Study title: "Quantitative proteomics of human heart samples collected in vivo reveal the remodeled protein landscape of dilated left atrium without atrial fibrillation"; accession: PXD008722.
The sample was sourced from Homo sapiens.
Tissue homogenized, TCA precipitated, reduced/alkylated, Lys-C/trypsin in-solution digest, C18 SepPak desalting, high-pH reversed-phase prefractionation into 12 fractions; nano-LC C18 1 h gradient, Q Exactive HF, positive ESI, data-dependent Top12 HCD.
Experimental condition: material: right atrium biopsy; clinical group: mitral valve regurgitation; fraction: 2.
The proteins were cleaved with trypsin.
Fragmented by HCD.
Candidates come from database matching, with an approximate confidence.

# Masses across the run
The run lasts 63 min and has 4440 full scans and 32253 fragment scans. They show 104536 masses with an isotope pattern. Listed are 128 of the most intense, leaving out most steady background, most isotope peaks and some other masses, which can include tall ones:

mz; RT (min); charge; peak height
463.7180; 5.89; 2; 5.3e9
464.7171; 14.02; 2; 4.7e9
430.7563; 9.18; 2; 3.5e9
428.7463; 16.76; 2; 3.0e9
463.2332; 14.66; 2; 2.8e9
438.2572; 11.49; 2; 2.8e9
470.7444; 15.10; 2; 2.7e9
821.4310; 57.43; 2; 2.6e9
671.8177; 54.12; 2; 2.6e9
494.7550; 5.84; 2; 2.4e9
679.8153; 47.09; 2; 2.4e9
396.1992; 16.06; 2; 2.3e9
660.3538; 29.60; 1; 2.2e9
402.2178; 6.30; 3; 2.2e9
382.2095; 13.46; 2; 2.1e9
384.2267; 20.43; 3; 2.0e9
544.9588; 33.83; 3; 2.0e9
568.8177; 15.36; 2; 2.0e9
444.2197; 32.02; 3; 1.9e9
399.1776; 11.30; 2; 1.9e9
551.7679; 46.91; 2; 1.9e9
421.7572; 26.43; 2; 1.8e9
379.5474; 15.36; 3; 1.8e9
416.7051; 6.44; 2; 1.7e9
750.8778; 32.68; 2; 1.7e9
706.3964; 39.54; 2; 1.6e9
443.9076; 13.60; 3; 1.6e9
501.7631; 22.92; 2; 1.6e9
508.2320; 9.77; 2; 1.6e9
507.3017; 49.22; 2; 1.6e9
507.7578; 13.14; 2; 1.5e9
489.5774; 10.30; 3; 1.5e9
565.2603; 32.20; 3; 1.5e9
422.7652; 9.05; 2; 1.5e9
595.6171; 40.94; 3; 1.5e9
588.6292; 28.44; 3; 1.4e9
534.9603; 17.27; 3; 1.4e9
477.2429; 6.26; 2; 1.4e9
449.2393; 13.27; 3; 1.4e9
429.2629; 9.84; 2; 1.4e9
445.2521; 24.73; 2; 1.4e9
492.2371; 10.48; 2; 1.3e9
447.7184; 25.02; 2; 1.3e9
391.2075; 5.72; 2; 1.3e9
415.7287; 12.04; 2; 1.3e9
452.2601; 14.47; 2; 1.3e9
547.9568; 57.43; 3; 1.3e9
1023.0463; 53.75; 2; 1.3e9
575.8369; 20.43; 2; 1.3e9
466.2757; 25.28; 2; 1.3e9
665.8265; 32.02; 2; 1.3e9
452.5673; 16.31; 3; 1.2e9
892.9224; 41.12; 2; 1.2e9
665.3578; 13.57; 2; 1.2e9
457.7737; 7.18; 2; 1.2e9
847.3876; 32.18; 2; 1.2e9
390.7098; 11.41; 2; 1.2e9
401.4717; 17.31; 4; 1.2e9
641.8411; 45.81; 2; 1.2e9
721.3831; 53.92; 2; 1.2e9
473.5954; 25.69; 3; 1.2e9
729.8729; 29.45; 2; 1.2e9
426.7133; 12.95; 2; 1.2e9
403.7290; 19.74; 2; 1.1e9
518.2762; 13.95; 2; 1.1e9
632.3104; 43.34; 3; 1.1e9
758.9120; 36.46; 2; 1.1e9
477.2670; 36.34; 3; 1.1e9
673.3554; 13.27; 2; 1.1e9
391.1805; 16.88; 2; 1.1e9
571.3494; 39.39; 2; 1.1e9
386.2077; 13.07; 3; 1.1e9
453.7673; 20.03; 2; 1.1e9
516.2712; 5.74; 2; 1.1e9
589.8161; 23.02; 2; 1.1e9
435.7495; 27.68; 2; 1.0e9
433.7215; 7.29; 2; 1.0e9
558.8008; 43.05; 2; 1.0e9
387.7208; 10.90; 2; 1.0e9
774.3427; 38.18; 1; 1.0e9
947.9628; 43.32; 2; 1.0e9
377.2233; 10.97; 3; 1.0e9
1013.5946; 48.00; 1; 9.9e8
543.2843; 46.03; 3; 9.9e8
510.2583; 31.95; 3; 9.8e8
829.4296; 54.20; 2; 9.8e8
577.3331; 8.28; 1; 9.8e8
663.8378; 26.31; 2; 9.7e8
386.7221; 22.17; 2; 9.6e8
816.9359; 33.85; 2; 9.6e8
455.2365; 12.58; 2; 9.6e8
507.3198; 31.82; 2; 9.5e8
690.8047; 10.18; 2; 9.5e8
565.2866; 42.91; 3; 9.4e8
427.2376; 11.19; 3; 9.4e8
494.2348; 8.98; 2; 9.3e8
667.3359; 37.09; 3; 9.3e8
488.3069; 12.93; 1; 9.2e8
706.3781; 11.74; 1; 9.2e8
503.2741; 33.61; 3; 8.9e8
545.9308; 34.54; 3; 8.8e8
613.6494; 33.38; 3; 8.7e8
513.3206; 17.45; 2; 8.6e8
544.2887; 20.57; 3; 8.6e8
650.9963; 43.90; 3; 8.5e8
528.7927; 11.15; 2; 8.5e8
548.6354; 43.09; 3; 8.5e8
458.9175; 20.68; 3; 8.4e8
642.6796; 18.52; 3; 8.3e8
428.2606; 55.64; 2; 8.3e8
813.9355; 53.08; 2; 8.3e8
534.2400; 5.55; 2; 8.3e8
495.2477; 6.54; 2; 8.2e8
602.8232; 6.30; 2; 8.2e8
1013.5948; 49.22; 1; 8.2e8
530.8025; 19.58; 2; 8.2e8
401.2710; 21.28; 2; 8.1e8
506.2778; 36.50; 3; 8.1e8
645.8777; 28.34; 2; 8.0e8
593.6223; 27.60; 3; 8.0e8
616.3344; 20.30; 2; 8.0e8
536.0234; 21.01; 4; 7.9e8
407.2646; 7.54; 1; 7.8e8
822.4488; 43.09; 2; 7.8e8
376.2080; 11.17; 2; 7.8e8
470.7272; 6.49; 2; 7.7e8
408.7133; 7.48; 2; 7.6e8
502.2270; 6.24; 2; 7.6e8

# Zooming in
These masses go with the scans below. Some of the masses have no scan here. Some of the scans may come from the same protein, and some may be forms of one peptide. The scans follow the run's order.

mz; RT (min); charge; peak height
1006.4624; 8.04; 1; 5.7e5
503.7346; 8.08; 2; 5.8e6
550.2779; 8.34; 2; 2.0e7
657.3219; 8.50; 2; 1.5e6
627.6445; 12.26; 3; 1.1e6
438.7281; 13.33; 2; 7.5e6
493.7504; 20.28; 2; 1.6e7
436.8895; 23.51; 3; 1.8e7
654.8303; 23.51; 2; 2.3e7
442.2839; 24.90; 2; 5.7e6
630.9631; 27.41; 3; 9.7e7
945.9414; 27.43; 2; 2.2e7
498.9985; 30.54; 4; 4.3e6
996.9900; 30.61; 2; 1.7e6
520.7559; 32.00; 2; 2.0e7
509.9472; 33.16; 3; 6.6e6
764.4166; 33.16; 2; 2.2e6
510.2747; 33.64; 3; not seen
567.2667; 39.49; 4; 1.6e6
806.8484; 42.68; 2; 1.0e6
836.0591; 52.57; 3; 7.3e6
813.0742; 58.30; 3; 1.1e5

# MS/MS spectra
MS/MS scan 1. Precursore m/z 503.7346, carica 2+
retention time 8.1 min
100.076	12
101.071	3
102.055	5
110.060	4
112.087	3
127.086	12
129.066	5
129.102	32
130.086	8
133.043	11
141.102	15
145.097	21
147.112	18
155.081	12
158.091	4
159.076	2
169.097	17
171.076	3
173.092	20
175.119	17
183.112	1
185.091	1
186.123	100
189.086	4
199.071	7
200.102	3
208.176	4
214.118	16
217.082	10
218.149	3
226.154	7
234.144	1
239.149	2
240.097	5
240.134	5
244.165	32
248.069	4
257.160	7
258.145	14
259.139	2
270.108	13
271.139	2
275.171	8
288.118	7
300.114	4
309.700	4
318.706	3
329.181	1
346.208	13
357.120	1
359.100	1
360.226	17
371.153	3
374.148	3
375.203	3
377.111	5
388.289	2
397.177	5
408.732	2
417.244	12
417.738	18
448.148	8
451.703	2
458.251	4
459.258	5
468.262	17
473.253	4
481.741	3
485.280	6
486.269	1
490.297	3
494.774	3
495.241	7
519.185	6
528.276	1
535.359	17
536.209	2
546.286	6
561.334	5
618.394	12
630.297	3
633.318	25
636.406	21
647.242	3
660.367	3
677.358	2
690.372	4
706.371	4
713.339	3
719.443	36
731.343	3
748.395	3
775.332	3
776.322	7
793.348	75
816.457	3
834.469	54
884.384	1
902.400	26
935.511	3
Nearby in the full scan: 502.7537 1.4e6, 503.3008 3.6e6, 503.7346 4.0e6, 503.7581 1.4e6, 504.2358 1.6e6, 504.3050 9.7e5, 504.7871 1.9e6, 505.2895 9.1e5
Annotated peaks: 186.123 (a2); 793.348 (y7); 129.102 (y1-H2O); 633.318 (y6); 147.112 (y1); 214.118 (b2); 258.145 (y2-NH3); 346.208 (y3); 270.108 (internal-SEA-H2O); 417.244 (y4); 133.043 (immonium C(cam)); 275.171 (y2); 448.148 (internal-C[+57.0215]SEA); 130.086 (y1-NH3); 776.322 (y7-NH3); 257.160 (y2-H2O); 288.118 (internal-SEA); 546.286 (y5); 377.111 (internal-C[+57.0215]SE); 397.177 (y7^2); 102.055 (immonium E); 374.148 (b3); 775.332 (y7-H2O); 101.071 (immonium Q); 271.139 (internal-AAQ); 329.181 (y3-NH3); 359.100 (internal-C[+57.0215]SE-H2O); 357.120 (b3-NH3); 528.276 (y5-H2O)
Ranked matches:
* NVC[+57.0215]SEAAQK 0.99
Protein: Ribulose-phosphate 3-epimerase (RPE, Q96AT9)

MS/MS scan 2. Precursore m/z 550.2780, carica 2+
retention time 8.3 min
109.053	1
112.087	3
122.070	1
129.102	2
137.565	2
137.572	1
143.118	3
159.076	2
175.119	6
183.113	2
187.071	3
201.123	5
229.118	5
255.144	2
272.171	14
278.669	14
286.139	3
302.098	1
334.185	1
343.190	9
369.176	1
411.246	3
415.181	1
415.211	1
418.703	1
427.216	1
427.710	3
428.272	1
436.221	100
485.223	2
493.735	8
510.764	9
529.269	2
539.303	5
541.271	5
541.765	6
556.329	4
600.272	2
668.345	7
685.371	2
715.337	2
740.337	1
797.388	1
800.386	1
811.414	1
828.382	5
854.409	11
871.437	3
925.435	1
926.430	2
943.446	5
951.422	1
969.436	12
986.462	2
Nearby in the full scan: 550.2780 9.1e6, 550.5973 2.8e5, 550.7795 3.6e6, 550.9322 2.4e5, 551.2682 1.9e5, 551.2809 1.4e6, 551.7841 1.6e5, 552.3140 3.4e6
Annotated peaks: 436.221 (y7^2); 278.669 (y4^2); 272.171 (y2); 969.436 (y8-NH3); 854.409 (y7-NH3); 343.190 (y5^2); 493.735 (y8^2); 668.345 (y5-NH3); 541.765 (precursor-NH3^2); 175.119 (y1); 229.118 (b2); 201.123 (a2); 541.271 (precursor-H2O^2); 828.382 (b7); 539.303 (y4-NH3); 556.329 (y4); 411.246 (y3-NH3); 871.437 (y7); 112.087 (immonium R-NH3); 286.139 (b3); 187.071 (internal-GE); 427.710 (y7-NH3^2); 255.144 (y2-NH3); 986.462 (y8); 485.223 (y8-NH3^2); 685.371 (y5); 159.076 (internal-GE-CO); 797.388 (y6-NH3); 427.216 (y7-H2O^2); 925.435 (b8); 302.098 (internal-DGE); 800.386 (a7); 428.272 (y3); 334.185 (y5-H2O^2); 415.181 (b4)
Ranked matches:
* LDGEEQRPR 0.99
Protein: Sulfite oxidase, mitochondrial (SUOX, P51687)

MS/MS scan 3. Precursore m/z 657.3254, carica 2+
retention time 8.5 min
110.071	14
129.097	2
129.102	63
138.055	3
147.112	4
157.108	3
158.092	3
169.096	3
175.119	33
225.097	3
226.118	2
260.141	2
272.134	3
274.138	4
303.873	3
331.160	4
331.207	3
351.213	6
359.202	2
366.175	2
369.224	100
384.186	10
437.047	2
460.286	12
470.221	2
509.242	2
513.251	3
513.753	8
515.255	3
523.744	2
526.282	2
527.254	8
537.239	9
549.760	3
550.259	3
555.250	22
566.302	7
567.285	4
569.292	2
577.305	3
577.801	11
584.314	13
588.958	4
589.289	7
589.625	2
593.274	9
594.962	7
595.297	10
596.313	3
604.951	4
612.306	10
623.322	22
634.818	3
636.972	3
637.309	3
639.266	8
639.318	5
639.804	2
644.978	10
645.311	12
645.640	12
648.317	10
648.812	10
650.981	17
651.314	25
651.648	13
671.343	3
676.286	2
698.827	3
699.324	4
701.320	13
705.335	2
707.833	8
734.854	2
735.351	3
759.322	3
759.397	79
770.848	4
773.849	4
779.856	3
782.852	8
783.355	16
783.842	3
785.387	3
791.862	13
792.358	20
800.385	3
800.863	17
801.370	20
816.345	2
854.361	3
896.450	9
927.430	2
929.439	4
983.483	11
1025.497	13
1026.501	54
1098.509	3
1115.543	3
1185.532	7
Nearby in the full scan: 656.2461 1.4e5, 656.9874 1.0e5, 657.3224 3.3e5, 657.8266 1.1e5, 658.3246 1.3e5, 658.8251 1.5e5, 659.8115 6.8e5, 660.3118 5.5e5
Annotated peaks: 759.397 (y7); 175.119 (y1); 555.250 (b5); 110.071 (immonium H); 460.286 (y4); 645.311 (y6-NH3); 983.483 (y9); 648.812 (precursor-NH3^2); 648.317 (precursor-H2O^2); 593.274 (y11^2); 896.450 (y8); 537.239 (b5-H2O); 527.254 (a5); 1185.532 (y11); 331.160 (b3); 550.259 (y10^2 13C); 549.760 (y10^2); 1098.509 (y10); 158.092 (y1-NH3); 854.361 (b8); 157.108 (y1-H2O)
Ranked matches:
* KSDSHPSDALTR 0.99
Protein: Very long-chain specific acyl-CoA dehydrogenase, mitochondrial (ACADVL, P49748)

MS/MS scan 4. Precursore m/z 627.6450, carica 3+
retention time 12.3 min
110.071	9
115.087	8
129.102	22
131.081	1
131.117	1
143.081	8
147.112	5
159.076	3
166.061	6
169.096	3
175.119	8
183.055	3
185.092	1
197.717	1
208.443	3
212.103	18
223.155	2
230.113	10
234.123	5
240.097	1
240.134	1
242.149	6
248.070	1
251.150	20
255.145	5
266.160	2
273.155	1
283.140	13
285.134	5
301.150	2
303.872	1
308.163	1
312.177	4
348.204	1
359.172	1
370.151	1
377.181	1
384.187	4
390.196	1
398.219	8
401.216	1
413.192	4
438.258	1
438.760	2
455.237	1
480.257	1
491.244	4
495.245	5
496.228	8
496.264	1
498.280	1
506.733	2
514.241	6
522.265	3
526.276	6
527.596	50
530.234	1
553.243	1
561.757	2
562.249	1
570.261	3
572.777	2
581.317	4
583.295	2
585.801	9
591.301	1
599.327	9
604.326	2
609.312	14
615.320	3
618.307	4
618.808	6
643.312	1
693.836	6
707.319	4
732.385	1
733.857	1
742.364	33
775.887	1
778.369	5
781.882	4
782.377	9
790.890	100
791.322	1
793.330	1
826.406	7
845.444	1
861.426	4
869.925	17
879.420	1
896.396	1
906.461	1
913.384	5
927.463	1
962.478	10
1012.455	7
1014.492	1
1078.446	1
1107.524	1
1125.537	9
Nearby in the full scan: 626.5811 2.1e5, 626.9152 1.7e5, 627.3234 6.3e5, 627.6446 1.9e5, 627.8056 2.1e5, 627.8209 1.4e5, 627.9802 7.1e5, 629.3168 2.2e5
Annotated peaks: 790.890 (y15^2); 742.364 (y14^2); 212.103 (b3-H2O); 869.925 (y17^2); 283.140 (b4-H2O); 230.113 (b3); 585.801 (y11^2); 782.377 (y15-NH3^2); 175.119 (y1); 143.081 (b2); 115.087 (a2); 826.406 (y16^2); 693.836 (y13^2); 781.882 (y15-H2O^2); 169.096 (internal-AP); 159.076 (internal-AS); 615.320 (y6); 301.150 (b4); 643.312 (y12^2); 733.857 (y14-NH3^2); 308.163 (y6^2); 131.081 (internal-AS-CO); 273.155 (a4); 185.092 (internal-SP); 927.463 (y9); 1014.492 (y10)
Ranked matches:
* AASAPPTDRSPQSPSQGAR 0.99
Protein: Proline-rich basic protein 1 (PROB1, E7EW31)

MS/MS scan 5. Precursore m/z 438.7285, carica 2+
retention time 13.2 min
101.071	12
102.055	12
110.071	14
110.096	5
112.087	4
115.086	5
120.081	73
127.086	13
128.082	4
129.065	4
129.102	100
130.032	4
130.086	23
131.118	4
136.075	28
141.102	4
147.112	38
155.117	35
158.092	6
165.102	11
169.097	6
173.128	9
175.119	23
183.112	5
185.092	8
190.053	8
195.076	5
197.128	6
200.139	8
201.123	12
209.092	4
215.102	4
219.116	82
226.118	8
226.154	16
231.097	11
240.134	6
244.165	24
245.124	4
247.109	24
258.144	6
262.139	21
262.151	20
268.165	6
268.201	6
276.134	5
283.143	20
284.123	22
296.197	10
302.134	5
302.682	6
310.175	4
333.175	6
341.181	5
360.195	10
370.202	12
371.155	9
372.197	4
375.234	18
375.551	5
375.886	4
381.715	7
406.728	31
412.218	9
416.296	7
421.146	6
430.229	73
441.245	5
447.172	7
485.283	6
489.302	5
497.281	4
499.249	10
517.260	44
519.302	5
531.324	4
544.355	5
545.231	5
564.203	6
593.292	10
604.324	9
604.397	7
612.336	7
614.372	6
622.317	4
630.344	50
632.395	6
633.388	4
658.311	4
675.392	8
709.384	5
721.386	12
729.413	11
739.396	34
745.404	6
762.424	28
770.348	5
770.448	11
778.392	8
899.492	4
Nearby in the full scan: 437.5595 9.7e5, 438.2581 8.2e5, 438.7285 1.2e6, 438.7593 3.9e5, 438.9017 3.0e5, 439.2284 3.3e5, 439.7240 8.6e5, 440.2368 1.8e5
Annotated peaks: 129.102 (y1-H2O); 219.116 (a2); 430.229 (y4); 630.344 (y6); 517.260 (y5); 147.112 (y1); 406.728 (precursor-CH4SO^2); 247.109 (b2); 130.086 (y1-NH3); 284.123 (internal-PAD); 262.139 (y2); 729.413 (y7); 296.197 (b3-CH4SO); 360.195 (b3); 499.249 (y5-H2O); 412.218 (y4-H2O); 371.155 (internal-SPAD); 612.336 (y6-H2O); 333.175 (y3); 183.112 (b2-CH4SO)
Ranked matches:
* M[+15.9949]VLSPADK 0.99
Protein: Hemoglobin subunit alpha (HBA1, P69905) (or a close relative)

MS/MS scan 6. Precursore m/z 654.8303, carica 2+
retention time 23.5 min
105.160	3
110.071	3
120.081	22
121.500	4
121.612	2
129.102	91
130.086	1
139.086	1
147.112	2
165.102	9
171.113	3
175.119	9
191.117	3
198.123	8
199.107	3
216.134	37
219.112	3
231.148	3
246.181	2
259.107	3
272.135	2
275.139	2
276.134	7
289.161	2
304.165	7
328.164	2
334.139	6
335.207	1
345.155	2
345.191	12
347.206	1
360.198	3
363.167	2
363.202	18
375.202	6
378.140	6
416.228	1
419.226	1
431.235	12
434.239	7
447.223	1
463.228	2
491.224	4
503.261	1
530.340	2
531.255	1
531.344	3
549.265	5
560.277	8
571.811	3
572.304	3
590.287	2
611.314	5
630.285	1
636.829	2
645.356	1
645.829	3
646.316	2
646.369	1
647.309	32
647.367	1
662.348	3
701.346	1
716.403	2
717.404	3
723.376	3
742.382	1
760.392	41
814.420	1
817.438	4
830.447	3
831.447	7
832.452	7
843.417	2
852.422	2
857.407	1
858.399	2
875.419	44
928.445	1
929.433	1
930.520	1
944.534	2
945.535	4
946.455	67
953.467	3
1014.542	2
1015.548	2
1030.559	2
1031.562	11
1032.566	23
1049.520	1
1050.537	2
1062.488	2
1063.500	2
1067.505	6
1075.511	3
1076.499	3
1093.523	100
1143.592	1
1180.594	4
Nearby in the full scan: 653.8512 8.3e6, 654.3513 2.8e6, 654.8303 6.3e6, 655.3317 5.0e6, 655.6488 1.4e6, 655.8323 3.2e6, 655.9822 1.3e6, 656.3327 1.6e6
Annotated peaks: 1093.523 (y10); 946.455 (y9); 875.419 (y8); 760.392 (y7); 216.134 (b2); 647.309 (y6); 120.081 (immonium F); 363.202 (b3); 345.191 (b3-H2O); 431.235 (y4); 175.119 (y1); 198.123 (b2-H2O); 560.277 (y5); 434.239 (b4); 334.139 (internal-FAD); 611.314 (y11^2); 549.265 (b5); 1076.499 (y10-NH3); 662.348 (b6); 191.117 (internal-FA-CO); 199.107 (b2-NH3); 645.829 (precursor-H2O^2); 360.198 (y3); 219.112 (internal-FA); 1075.511 (y10-H2O); 272.135 (y2-NH3); 289.161 (y2); 646.316 (precursor-NH3^2); 858.399 (y8-NH3); 335.207 (a3); 857.407 (y8-H2O); 447.223 (internal-FADL); 929.433 (y9-NH3); 630.285 (y6-NH3); 742.382 (y7-H2O); 531.255 (b5-H2O); 928.445 (y9-H2O); 347.206 (internal-KFA); 416.228 (b4-H2O)
Ranked matches:
* SKFADLSEAANR 0.99
Protein: Vimentin (VIM, P08670)

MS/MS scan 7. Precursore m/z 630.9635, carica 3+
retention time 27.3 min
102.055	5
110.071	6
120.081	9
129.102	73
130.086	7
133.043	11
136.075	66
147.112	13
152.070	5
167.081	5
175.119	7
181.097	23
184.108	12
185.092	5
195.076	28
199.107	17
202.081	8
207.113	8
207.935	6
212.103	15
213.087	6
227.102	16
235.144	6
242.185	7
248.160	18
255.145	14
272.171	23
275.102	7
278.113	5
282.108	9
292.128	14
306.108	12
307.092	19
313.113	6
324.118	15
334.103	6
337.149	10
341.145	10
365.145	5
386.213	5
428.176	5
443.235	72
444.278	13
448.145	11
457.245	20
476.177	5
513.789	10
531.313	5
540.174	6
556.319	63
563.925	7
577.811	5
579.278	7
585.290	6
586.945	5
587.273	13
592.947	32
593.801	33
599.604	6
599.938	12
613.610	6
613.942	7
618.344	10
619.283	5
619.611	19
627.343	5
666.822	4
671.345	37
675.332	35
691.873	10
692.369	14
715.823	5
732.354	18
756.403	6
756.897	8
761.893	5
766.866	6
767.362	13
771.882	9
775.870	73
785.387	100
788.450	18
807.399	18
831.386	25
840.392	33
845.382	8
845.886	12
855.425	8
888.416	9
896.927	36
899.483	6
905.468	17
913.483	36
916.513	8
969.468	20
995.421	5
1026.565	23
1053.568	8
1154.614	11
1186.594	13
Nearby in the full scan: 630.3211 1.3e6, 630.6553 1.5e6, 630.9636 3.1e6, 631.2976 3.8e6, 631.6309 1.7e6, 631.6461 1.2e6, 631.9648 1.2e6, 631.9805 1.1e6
Annotated peaks: 785.387 (y7); 775.870 (y13^2); 443.235 (y4); 136.075 (immonium Y); 556.319 (y5); 671.345 (y6); 913.483 (y8); 675.332 (y11^2); 840.392 (y14^2); 593.801 (y10^2); 592.947 (y15^3); 195.076 (b2-NH3); 831.386 (y14-H2O^2); 1026.565 (y9); 272.171 (y2); 457.245 (y8^2); 732.354 (y12^2); 199.107 (internal-PE-CO); 227.102 (internal-PE); 212.103 (b2); 324.118 (b3-NH3); 255.145 (y2-NH3); 767.362 (y13-NH3^2); 1186.594 (y10); 184.108 (a2); 133.043 (immonium C(cam)); 341.145 (b3); 513.789 (y9^2); 202.081 (internal-SN); 242.185 (internal-LK); 175.119 (y1); 585.290 (y10-NH3^2); 766.866 (y13-H2O^2); 386.213 (y3); 715.823 (b12-H2O^2); 102.055 (immonium E); 365.145 (internal-SNY); 428.176 (b4); 278.113 (internal-NY); 666.822 (y11-NH3^2)
Ranked matches:
* NPESNYC[+57.0215]LKNDLGNPR 0.99
Protein: All-trans-retinol dehydrogenase [NAD(+)] ADH1B (ADH1B, P00325) (or a close relative)

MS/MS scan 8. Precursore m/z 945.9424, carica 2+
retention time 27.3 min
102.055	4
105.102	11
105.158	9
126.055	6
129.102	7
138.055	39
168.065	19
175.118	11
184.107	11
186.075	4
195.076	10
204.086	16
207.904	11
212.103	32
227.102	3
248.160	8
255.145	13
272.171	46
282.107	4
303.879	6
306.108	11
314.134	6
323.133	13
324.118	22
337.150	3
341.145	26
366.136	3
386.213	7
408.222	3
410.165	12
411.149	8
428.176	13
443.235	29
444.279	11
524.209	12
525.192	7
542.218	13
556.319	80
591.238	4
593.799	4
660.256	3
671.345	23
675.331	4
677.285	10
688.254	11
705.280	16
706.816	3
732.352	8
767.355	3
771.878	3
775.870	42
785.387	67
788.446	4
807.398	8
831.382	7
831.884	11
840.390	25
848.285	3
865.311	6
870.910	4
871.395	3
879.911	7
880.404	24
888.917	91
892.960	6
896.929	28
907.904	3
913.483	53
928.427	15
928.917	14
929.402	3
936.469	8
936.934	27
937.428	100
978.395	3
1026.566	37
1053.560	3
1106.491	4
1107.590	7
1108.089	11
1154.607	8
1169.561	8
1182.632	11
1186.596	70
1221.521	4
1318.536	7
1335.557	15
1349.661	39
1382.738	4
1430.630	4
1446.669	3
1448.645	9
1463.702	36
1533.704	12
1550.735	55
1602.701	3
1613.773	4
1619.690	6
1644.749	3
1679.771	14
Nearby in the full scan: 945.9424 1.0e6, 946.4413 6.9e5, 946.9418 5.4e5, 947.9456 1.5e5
Same neutral mass as scan 7, in a different charge state and at about the same time. Shared peaks include scan 7's y8, y9, y10, y10^2, y11^2, y12^2, y13^2 and y14^2.
Annotated peaks: 937.428 (precursor-NH3^2); 888.917 (y15^2); 556.319 (y5); 1186.596 (y10); 785.387 (y7); 1550.735 (y13); 913.483 (y8); 272.171 (y2); 775.870 (y13^2); 1349.661 (y11); 1026.566 (y9); 1463.702 (y12); 212.103 (b2); 443.235 (y4); 936.934 (precursor-H2O^2); 341.145 (b3); 840.390 (y14^2); 880.404 (y15-NH3^2); 671.345 (y6); 324.118 (b3-NH3); 705.280 (b6); 1335.557 (b11); 1679.771 (y14); 428.176 (b4); 542.218 (b5); 323.133 (b3-H2O); 255.145 (y2-NH3); 524.209 (b5-H2O); 410.165 (b4-H2O); 1533.704 (y13-NH3); 831.884 (y14-NH3^2); 688.254 (b6-NH3); 184.107 (a2); 175.118 (y1); 195.076 (b2-NH3); 677.285 (a6); 1448.645 (b12); 732.352 (y12^2); 411.149 (b4-NH3); 1169.561 (y10-NH3); 525.192 (b5-NH3); 386.213 (y3); 879.911 (y15-H2O^2); 831.382 (y14-H2O^2); 1318.536 (b11-NH3); 865.311 (b7); 314.134 (internal-PES); 591.238 (internal-PESNY); 1106.491 (b9); 675.331 (y11^2); 1430.630 (b12-H2O); 593.799 (y10^2); 102.055 (immonium E); 227.102 (internal-PE); 1446.669 (y12-NH3); 848.285 (b7-NH3); 978.395 (b8); 767.355 (y13-NH3^2)
Ranked matches:
* NPESNYC[+57.0215]LKNDLGNPR 0.99
Protein: All-trans-retinol dehydrogenase [NAD(+)] ADH1B (ADH1B, P00325) (or a close relative)

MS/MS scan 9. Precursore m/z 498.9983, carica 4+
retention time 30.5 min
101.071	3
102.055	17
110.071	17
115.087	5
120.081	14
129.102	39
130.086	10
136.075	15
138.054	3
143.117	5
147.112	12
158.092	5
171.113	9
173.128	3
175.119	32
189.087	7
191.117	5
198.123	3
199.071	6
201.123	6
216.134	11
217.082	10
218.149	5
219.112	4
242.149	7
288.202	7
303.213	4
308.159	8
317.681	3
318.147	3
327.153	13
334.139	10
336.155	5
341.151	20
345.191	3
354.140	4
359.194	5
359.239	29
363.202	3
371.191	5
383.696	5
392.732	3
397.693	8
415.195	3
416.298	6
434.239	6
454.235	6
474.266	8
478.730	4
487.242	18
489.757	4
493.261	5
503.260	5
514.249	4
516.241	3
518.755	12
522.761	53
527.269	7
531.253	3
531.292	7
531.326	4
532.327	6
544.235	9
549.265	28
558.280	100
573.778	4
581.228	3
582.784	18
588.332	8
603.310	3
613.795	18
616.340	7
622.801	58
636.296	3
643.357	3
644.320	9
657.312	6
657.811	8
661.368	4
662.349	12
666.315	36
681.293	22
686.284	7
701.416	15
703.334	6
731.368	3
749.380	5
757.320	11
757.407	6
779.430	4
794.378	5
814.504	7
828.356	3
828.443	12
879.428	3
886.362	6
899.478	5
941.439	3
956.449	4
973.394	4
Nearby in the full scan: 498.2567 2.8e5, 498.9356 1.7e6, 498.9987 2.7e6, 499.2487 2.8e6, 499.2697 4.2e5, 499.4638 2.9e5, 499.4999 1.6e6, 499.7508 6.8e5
Annotated peaks: 558.280 (y10^2); 622.801 (y11^2); 522.761 (y9^2); 666.315 (y12^2); 175.119 (y1); 359.239 (y3); 549.265 (b5); 613.795 (y11-H2O^2); 487.242 (y8^2); 102.055 (immonium E); 120.081 (immonium F); 662.349 (b6); 216.134 (b2); 334.139 (internal-FAD); 217.082 (internal-SE); 657.811 (y12-H2O^2 13C); 474.266 (y4); 288.202 (y2); 189.087 (internal-SE-CO); 657.312 (y12-H2O^2); 703.334 (y6); 434.239 (b4); 201.123 (internal-LS); 199.071 (internal-SE-H2O); 158.092 (y1-NH3); 749.380 (b7); 191.117 (internal-FA-CO); 514.249 (y9-NH3^2); 478.730 (y8-NH3^2); 219.112 (internal-FA); 956.449 (y8-NH3); 731.368 (b7-H2O); 345.191 (b3-H2O); 531.253 (b5-H2O); 363.202 (b3); 198.123 (b2-H2O); 173.128 (internal-LS-CO)
Ranked matches:
* SKFADLSEAANRNN[+0.9840]DALR 0.50
* SKFADLSEAANRN[+0.9840]NDALR 0.40
* SKFADLSEAAN[+0.9840]RNNDALR 0.05
The peaks do not settle the modification site.
Protein: Vimentin (VIM, P08670)

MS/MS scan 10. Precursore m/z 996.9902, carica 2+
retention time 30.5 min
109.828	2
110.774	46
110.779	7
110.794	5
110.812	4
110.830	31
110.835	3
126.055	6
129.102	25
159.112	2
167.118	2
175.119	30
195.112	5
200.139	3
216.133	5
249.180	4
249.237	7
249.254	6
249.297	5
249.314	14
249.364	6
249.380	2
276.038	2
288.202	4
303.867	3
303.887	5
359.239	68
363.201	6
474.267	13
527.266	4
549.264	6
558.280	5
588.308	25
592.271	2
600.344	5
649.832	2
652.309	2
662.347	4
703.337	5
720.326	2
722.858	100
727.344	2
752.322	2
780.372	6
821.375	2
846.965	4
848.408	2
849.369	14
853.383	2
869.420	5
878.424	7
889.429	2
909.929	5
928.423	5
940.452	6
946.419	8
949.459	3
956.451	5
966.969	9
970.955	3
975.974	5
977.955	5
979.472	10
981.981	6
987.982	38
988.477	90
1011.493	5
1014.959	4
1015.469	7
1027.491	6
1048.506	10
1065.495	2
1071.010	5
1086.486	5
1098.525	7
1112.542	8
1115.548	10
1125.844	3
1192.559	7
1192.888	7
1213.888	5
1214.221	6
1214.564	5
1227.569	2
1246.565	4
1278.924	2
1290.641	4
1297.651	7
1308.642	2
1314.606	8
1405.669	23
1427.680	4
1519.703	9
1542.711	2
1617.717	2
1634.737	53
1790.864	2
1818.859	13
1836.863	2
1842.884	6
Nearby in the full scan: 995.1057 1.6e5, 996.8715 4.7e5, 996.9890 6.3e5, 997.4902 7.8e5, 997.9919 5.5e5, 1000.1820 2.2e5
Relative to scan 6, this peptide measures about 684.32 Da heavier. Recurring here: scan 6's b2, b3, b5, b6 and y1. Moved by the same mass: that scan's y4 to 1115.548 (y10 here).
Annotated peaks: 722.858 (y13^2); 988.477 (precursor-NH3^2); 359.239 (y3); 1634.737 (b15); 987.982 (precursor-H2O^2); 175.119 (y1); 588.308 (y5); 1405.669 (b13); 474.267 (y4); 1818.859 (b17); 1115.548 (y10); 1519.703 (b14); 1314.606 (y12-NH3); 878.424 (b8); 1098.525 (y10-NH3); 363.201 (b3); 780.372 (y14^2); 1027.491 (y9-NH3); 549.264 (b5); 558.280 (y10^2); 703.337 (y6); 216.133 (b2); 956.451 (y8-NH3); 909.929 (b17^2); 1427.680 (y13-NH3); 1290.641 (b12); 288.202 (y2); 662.347 (b6); 949.459 (b9); 889.429 (y16^2); 1617.717 (b15-NH3); 1227.569 (y11-NH3); 1790.864 (a17); 1542.711 (y14-NH3); 853.383 (b16^2)
Ranked matches:
* SKFADLSEAANRN[+0.9840]NDALR 0.98
Protein: Vimentin (VIM, P08670)

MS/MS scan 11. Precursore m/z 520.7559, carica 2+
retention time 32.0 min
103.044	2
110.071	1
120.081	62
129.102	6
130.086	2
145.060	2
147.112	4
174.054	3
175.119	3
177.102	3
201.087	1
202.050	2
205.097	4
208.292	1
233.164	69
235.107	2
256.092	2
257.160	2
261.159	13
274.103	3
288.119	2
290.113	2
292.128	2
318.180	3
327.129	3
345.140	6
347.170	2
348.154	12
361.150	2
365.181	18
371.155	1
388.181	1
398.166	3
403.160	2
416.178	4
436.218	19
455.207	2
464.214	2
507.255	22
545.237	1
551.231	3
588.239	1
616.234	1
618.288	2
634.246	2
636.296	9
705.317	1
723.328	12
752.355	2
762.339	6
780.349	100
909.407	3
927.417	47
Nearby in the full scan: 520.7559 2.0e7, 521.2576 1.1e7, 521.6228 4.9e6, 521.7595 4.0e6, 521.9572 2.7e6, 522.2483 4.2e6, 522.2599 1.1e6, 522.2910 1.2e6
Annotated peaks: 780.349 (y7); 233.164 (a2); 120.081 (immonium F); 927.417 (y8); 507.255 (y4); 436.218 (y3); 365.181 (y2); 261.159 (b2); 723.328 (y6); 348.154 (y2-NH3); 636.296 (y5); 129.102 (y1-H2O); 762.339 (y7-H2O); 345.140 (internal-GSEA); 147.112 (y1); 205.097 (internal-FG); 274.103 (internal-GSE); 909.407 (y8-H2O); 318.180 (b3); 177.102 (internal-FG-CO); 618.288 (y5-H2O); 256.092 (internal-GSE-H2O); 290.113 (internal-AW[+31.9898]); 361.150 (internal-AAW[+31.9898]); 145.060 (internal-GS); 455.207 (y8-H2O^2); 292.128 (internal-FGS); 130.086 (y1-NH3); 347.170 (y2-H2O); 288.119 (internal-SEA); 464.214 (y8^2); 201.087 (internal-EA); 705.317 (y6-H2O)
Ranked matches:
* IFGSEAAW[+31.9898]K 0.90
Protein: Very long-chain specific acyl-CoA dehydrogenase, mitochondrial (ACADVL, P49748)

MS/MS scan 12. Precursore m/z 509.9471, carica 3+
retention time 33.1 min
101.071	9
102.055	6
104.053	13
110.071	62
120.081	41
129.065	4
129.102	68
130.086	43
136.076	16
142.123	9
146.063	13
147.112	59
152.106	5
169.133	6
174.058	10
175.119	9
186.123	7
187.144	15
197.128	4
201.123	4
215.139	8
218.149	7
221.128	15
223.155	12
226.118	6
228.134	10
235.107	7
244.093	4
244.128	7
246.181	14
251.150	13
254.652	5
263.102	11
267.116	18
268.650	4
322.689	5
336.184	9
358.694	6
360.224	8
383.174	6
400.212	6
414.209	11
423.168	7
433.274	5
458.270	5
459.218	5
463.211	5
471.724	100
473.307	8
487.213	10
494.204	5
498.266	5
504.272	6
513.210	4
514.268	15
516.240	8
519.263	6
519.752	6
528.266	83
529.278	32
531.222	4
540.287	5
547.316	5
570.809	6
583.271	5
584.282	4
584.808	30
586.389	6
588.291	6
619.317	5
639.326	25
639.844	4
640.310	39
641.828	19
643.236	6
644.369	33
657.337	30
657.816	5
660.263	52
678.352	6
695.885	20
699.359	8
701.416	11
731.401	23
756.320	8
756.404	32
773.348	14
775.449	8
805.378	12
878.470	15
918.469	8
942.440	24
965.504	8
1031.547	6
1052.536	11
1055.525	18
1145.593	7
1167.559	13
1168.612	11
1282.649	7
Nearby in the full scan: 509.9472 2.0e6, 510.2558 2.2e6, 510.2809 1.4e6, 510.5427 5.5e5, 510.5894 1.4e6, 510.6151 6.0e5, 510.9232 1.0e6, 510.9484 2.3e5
Annotated peaks: 471.724 (b7^2); 528.266 (b8^2); 129.102 (y1-H2O); 110.071 (immonium H); 147.112 (y1); 130.086 (y1-NH3); 584.808 (b9^2); 942.440 (b7); 695.885 (y11^2); 641.828 (b10^2); 1055.525 (b8); 136.076 (immonium Y); 246.181 (y2); 251.150 (b2); 223.155 (a2); 701.416 (y6); 414.209 (b6^2); 1168.612 (b9); 228.134 (internal-LN); 101.071 (immonium Q); 473.307 (y4); 360.224 (y3); 699.359 (b5); 1282.649 (b10); 519.263 (b4-NH3); 504.272 (precursor-NH3^3); 519.752 (b8-NH3^2); 102.055 (immonium E); 586.389 (y5); 463.211 (b7-NH3^2); 268.650 (b4^2); 244.093 (internal-QD)
Ranked matches:
* HLREYQDLLNVK 0.99
Protein: Vimentin (VIM, P08670) (or a close relative)

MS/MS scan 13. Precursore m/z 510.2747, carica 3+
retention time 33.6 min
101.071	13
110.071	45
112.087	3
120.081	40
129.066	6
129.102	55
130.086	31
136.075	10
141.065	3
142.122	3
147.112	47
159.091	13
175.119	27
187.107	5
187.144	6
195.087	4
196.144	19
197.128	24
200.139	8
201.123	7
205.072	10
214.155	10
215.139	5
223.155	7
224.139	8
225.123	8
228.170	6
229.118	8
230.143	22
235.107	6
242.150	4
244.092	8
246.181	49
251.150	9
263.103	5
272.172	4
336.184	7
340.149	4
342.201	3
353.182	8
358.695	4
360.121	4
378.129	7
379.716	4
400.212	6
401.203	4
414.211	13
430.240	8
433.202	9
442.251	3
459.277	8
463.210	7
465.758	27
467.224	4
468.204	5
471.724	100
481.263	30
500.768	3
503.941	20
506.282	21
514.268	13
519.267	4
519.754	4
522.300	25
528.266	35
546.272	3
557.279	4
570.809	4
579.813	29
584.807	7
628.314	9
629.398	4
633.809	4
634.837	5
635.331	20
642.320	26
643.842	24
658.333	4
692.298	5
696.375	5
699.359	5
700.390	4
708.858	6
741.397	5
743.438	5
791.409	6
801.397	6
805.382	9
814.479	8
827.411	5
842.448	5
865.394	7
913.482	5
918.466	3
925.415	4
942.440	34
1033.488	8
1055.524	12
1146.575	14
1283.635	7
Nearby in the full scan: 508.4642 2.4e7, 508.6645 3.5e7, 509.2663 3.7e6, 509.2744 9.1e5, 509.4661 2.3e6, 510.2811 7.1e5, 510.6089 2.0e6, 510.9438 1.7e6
Compared with scan 12, the neutral mass is about 0.98 Da heavier. The peaks in common include that scan's b6^2, b7, b7^2, b8, b8^2, b9^2, y1 and y2. Moved by the same mass, divided by the ion's charge: that scan's b10 to 1283.635, b10^2 to 642.320, y11^2 to 696.375.
Annotated peaks: 471.724 (b7^2); 129.102 (y1-H2O); 246.181 (y2); 147.112 (y1); 110.071 (immonium H); 528.266 (b8^2); 942.440 (b7); 130.086 (y1-NH3); 642.320 (b10^2); 414.211 (b6^2); 101.071 (immonium Q); 1055.524 (b8); 136.075 (immonium Y); 251.150 (b2); 223.155 (a2); 584.807 (b9^2); 1283.635 (b10); 463.210 (b7-NH3^2); 228.170 (y2-H2O); 696.375 (y11^2); 699.359 (b5); 827.411 (b6); 633.809 (b10-NH3^2); 519.267 (b4-NH3); 519.754 (b8-NH3^2); 925.415 (b7-NH3); 112.087 (immonium R-NH3); 342.201 (internal-DLL)
Ranked matches:
* HLREYQDLLN[+0.9840]VK 0.99
Protein: Vimentin (VIM, P08670) (or a close relative)

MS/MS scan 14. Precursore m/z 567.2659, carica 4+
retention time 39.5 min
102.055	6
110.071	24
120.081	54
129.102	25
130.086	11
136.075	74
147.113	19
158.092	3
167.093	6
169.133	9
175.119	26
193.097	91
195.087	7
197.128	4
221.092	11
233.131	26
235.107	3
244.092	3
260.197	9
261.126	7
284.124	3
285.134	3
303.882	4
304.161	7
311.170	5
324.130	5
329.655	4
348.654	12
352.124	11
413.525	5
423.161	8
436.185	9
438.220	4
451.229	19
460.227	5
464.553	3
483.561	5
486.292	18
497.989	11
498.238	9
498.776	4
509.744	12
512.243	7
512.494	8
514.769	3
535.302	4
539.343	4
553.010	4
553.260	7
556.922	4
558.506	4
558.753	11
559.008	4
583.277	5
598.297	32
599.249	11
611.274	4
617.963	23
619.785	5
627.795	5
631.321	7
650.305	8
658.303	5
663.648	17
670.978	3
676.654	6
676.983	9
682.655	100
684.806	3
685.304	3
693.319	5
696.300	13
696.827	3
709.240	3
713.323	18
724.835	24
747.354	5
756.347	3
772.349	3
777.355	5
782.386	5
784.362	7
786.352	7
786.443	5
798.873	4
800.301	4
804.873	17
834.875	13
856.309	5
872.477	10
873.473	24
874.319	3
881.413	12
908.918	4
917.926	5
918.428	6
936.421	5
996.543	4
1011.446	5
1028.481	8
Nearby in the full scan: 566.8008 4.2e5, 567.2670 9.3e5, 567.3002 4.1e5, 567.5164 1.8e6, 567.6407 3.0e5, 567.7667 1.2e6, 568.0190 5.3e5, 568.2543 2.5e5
Annotated peaks: 682.655 (y17^3); 193.097 (a2); 136.075 (immonium Y); 120.081 (immonium F); 598.297 (y4); 175.119 (y1); 110.071 (immonium H); 617.963 (y15^3); 451.229 (y3); 713.323 (y5); 663.648 (y16^3); 804.873 (y13^2); 834.875 (b15^2); 696.300 (y5-NH3); 348.654 (y5-NH3^2); 881.413 (y7); 497.989 (y16^4); 221.092 (b2); 498.238 (y16^4 13C); 650.305 (y10^2); 512.494 (y17^4 13C); 1028.481 (y8); 784.362 (y6); 195.087 (internal-GH); 512.243 (y17^4); 553.260 (y18^4 13C); 304.161 (y2); 918.428 (y15-NH3^2 13C); 167.093 (internal-GH-CO); 102.055 (immonium E); 693.319 (b12^2); 658.303 (b6); 1011.446 (y8-NH3); 413.525 (b11^3); 619.785 (b11^2); 917.926 (y15-NH3^2); 556.922 (b15^3); 438.220 (internal-GHSR); 611.274 (b11-NH3^2); 553.010 (y18^4); 329.655 (b6^2); 685.304 (b12-NH3^2 13C); 756.347 (y12^2); 284.124 (internal-PAD); 684.806 (b12-NH3^2); 158.092 (y1-NH3)
Ranked matches:
* GYGHSRPPDRDFPADFFER 0.99
Protein: Serine hydrolase BPHL (BPHL, Q86WA6)

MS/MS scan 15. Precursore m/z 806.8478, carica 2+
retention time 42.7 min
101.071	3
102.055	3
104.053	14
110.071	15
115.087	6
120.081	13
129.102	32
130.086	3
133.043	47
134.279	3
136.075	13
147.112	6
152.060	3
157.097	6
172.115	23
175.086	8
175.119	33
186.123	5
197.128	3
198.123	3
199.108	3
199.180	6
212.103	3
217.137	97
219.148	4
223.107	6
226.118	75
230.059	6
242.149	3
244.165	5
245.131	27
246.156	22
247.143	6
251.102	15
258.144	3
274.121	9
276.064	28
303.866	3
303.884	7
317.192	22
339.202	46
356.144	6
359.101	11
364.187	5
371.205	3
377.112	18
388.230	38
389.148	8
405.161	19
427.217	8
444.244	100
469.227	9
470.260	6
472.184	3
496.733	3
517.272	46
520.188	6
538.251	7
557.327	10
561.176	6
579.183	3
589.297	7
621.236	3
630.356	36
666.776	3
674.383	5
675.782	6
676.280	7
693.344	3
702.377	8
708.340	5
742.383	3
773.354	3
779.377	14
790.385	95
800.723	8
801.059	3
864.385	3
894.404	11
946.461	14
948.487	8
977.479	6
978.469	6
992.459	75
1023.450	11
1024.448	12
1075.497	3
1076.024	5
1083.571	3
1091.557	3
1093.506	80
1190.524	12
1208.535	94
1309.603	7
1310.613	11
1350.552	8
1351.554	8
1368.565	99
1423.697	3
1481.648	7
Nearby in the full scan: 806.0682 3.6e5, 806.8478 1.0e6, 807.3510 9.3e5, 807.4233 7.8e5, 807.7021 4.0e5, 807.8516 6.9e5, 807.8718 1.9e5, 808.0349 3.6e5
Annotated peaks: 1368.565 (y11); 217.137 (a2); 790.385 (y7); 1208.535 (y10); 1093.506 (y9); 992.459 (y8); 133.043 (immonium C(cam)); 517.272 (y5); 388.230 (y4); 630.356 (y6); 175.119 (y1); 276.064 (internal-C[+57.0215]D); 245.131 (b2); 246.156 (y2); 317.192 (y3); 405.161 (b3); 377.112 (internal-C[+57.0215]DT); 104.053 (immonium M); 1190.524 (y10-H2O); 359.101 (internal-C[+57.0215]DT-H2O); 274.121 (internal-LC[+57.0215]); 1351.554 (y11-H2O 13C); 1350.552 (y11-H2O); 389.148 (internal-LC[+57.0215]D); 1481.648 (y12); 538.251 (y9-H2O^2); 676.280 (y11-H2O^2 13C); 675.782 (y11-H2O^2); 520.188 (b4); 102.055 (immonium E); 496.733 (y8^2); 579.183 (internal-C[+57.0215]DTW[+15.9949]); 1075.497 (y9-H2O); 621.236 (b5); 773.354 (y7-NH3); 371.205 (y4-NH3)
Ranked matches:
* MLC[+57.0215]DTW[+15.9949]C[+57.0215]IEAAAR 0.90
Protein: Very long-chain specific acyl-CoA dehydrogenase, mitochondrial (ACADVL, P49748)

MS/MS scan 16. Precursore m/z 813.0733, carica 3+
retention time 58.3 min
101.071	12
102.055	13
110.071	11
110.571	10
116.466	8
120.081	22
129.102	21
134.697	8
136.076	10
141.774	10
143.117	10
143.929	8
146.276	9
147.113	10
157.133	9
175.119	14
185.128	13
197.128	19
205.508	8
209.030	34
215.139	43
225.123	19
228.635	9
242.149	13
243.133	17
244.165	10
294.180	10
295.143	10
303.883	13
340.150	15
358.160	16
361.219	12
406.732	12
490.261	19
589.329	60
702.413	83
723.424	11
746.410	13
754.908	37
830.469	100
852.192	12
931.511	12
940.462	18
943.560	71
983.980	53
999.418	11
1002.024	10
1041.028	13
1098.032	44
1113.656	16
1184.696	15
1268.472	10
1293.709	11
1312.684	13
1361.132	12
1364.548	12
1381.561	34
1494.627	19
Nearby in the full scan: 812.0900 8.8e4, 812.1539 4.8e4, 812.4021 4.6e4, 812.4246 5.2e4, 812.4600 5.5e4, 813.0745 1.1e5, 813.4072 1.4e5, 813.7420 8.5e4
Annotated peaks: 830.469 (y7); 702.413 (y6); 943.560 (y8); 589.329 (y5); 983.980 (y18^2); 1098.032 (y20^2); 215.139 (a2); 1381.561 (b13); 1494.627 (b14); 490.261 (y4); 225.123 (b2-H2O); 940.462 (y17^2); 243.133 (b2); 1113.656 (y10); 358.160 (b3); 340.150 (b3-H2O); 1184.696 (y11); 175.119 (y1); 242.149 (internal-LQ); 102.055 (a1); 746.410 (y14^2); 101.071 (immonium Q); 361.219 (y3); 1364.548 (b13-NH3); 406.732 (y7-H2O^2)
Ranked matches:
* ELDLSNNC[+57.0215]LGDAGILQLVESVR + a sodium ion in place of a proton (+21.982 Da) (site open) 0.90
Protein: Ribonuclease inhibitor (RNH1, P13489)

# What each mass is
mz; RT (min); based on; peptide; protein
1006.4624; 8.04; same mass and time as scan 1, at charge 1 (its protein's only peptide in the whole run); NVC[+57.0215]SEAAQK; RPE (rests on one peptide)
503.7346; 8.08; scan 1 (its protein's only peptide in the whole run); NVC[+57.0215]SEAAQK; RPE (rests on one peptide)
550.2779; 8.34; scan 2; LDGEEQRPR; SUOX
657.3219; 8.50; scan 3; KSDSHPSDALTR; ACADVL
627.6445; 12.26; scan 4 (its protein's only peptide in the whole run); AASAPPTDRSPQSPSQGAR; PROB1 (rests on one peptide)
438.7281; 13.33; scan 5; M[+15.9949]VLSPADK; HBA1 (or a close relative)
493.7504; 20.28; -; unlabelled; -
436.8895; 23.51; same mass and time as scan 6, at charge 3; SKFADLSEAANR; VIM
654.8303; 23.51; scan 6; SKFADLSEAANR; VIM
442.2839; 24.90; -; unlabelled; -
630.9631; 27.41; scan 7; NPESNYC[+57.0215]LKNDLGNPR; ADH1B (or a close relative)
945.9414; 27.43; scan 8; NPESNYC[+57.0215]LKNDLGNPR; ADH1B (or a close relative)
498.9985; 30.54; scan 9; SKFADLSEAANRNN[+0.9840]DALR (site uncertain); VIM
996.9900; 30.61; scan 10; SKFADLSEAANRN[+0.9840]NDALR; VIM
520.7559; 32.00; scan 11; IFGSEAAW[+31.9898]K; ACADVL
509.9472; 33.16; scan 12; HLREYQDLLNVK; VIM (or a close relative)
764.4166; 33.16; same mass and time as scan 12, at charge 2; HLREYQDLLNVK; VIM (or a close relative)
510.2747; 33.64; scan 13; HLREYQDLLN[+0.9840]VK; VIM (or a close relative)
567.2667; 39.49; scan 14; GYGHSRPPDRDFPADFFER; BPHL
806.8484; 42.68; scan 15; MLC[+57.0215]DTW[+15.9949]C[+57.0215]IEAAAR; ACADVL
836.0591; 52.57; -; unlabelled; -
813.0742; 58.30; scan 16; ELDLSNNC[+57.0215]LGDAGILQLVESVR with a sodium ion in place of a proton (+21.982 Da); the site is not settled; RNH1

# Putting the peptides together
- Scans 3, 11 and 15: 3 peptides of Very long-chain specific acyl-CoA dehydrogenase, mitochondrial (ACADVL, P49748). These scans cover residues 51-62, 420-428 and 601-613 of its 655 residues.
- Scans 6, 9, 10, 12 and 13: 3 peptides of Vimentin (VIM, P08670). These scans cover residues 293-310 and 379-390 of its 466 residues. 1 of the peptides could also come from a close relative.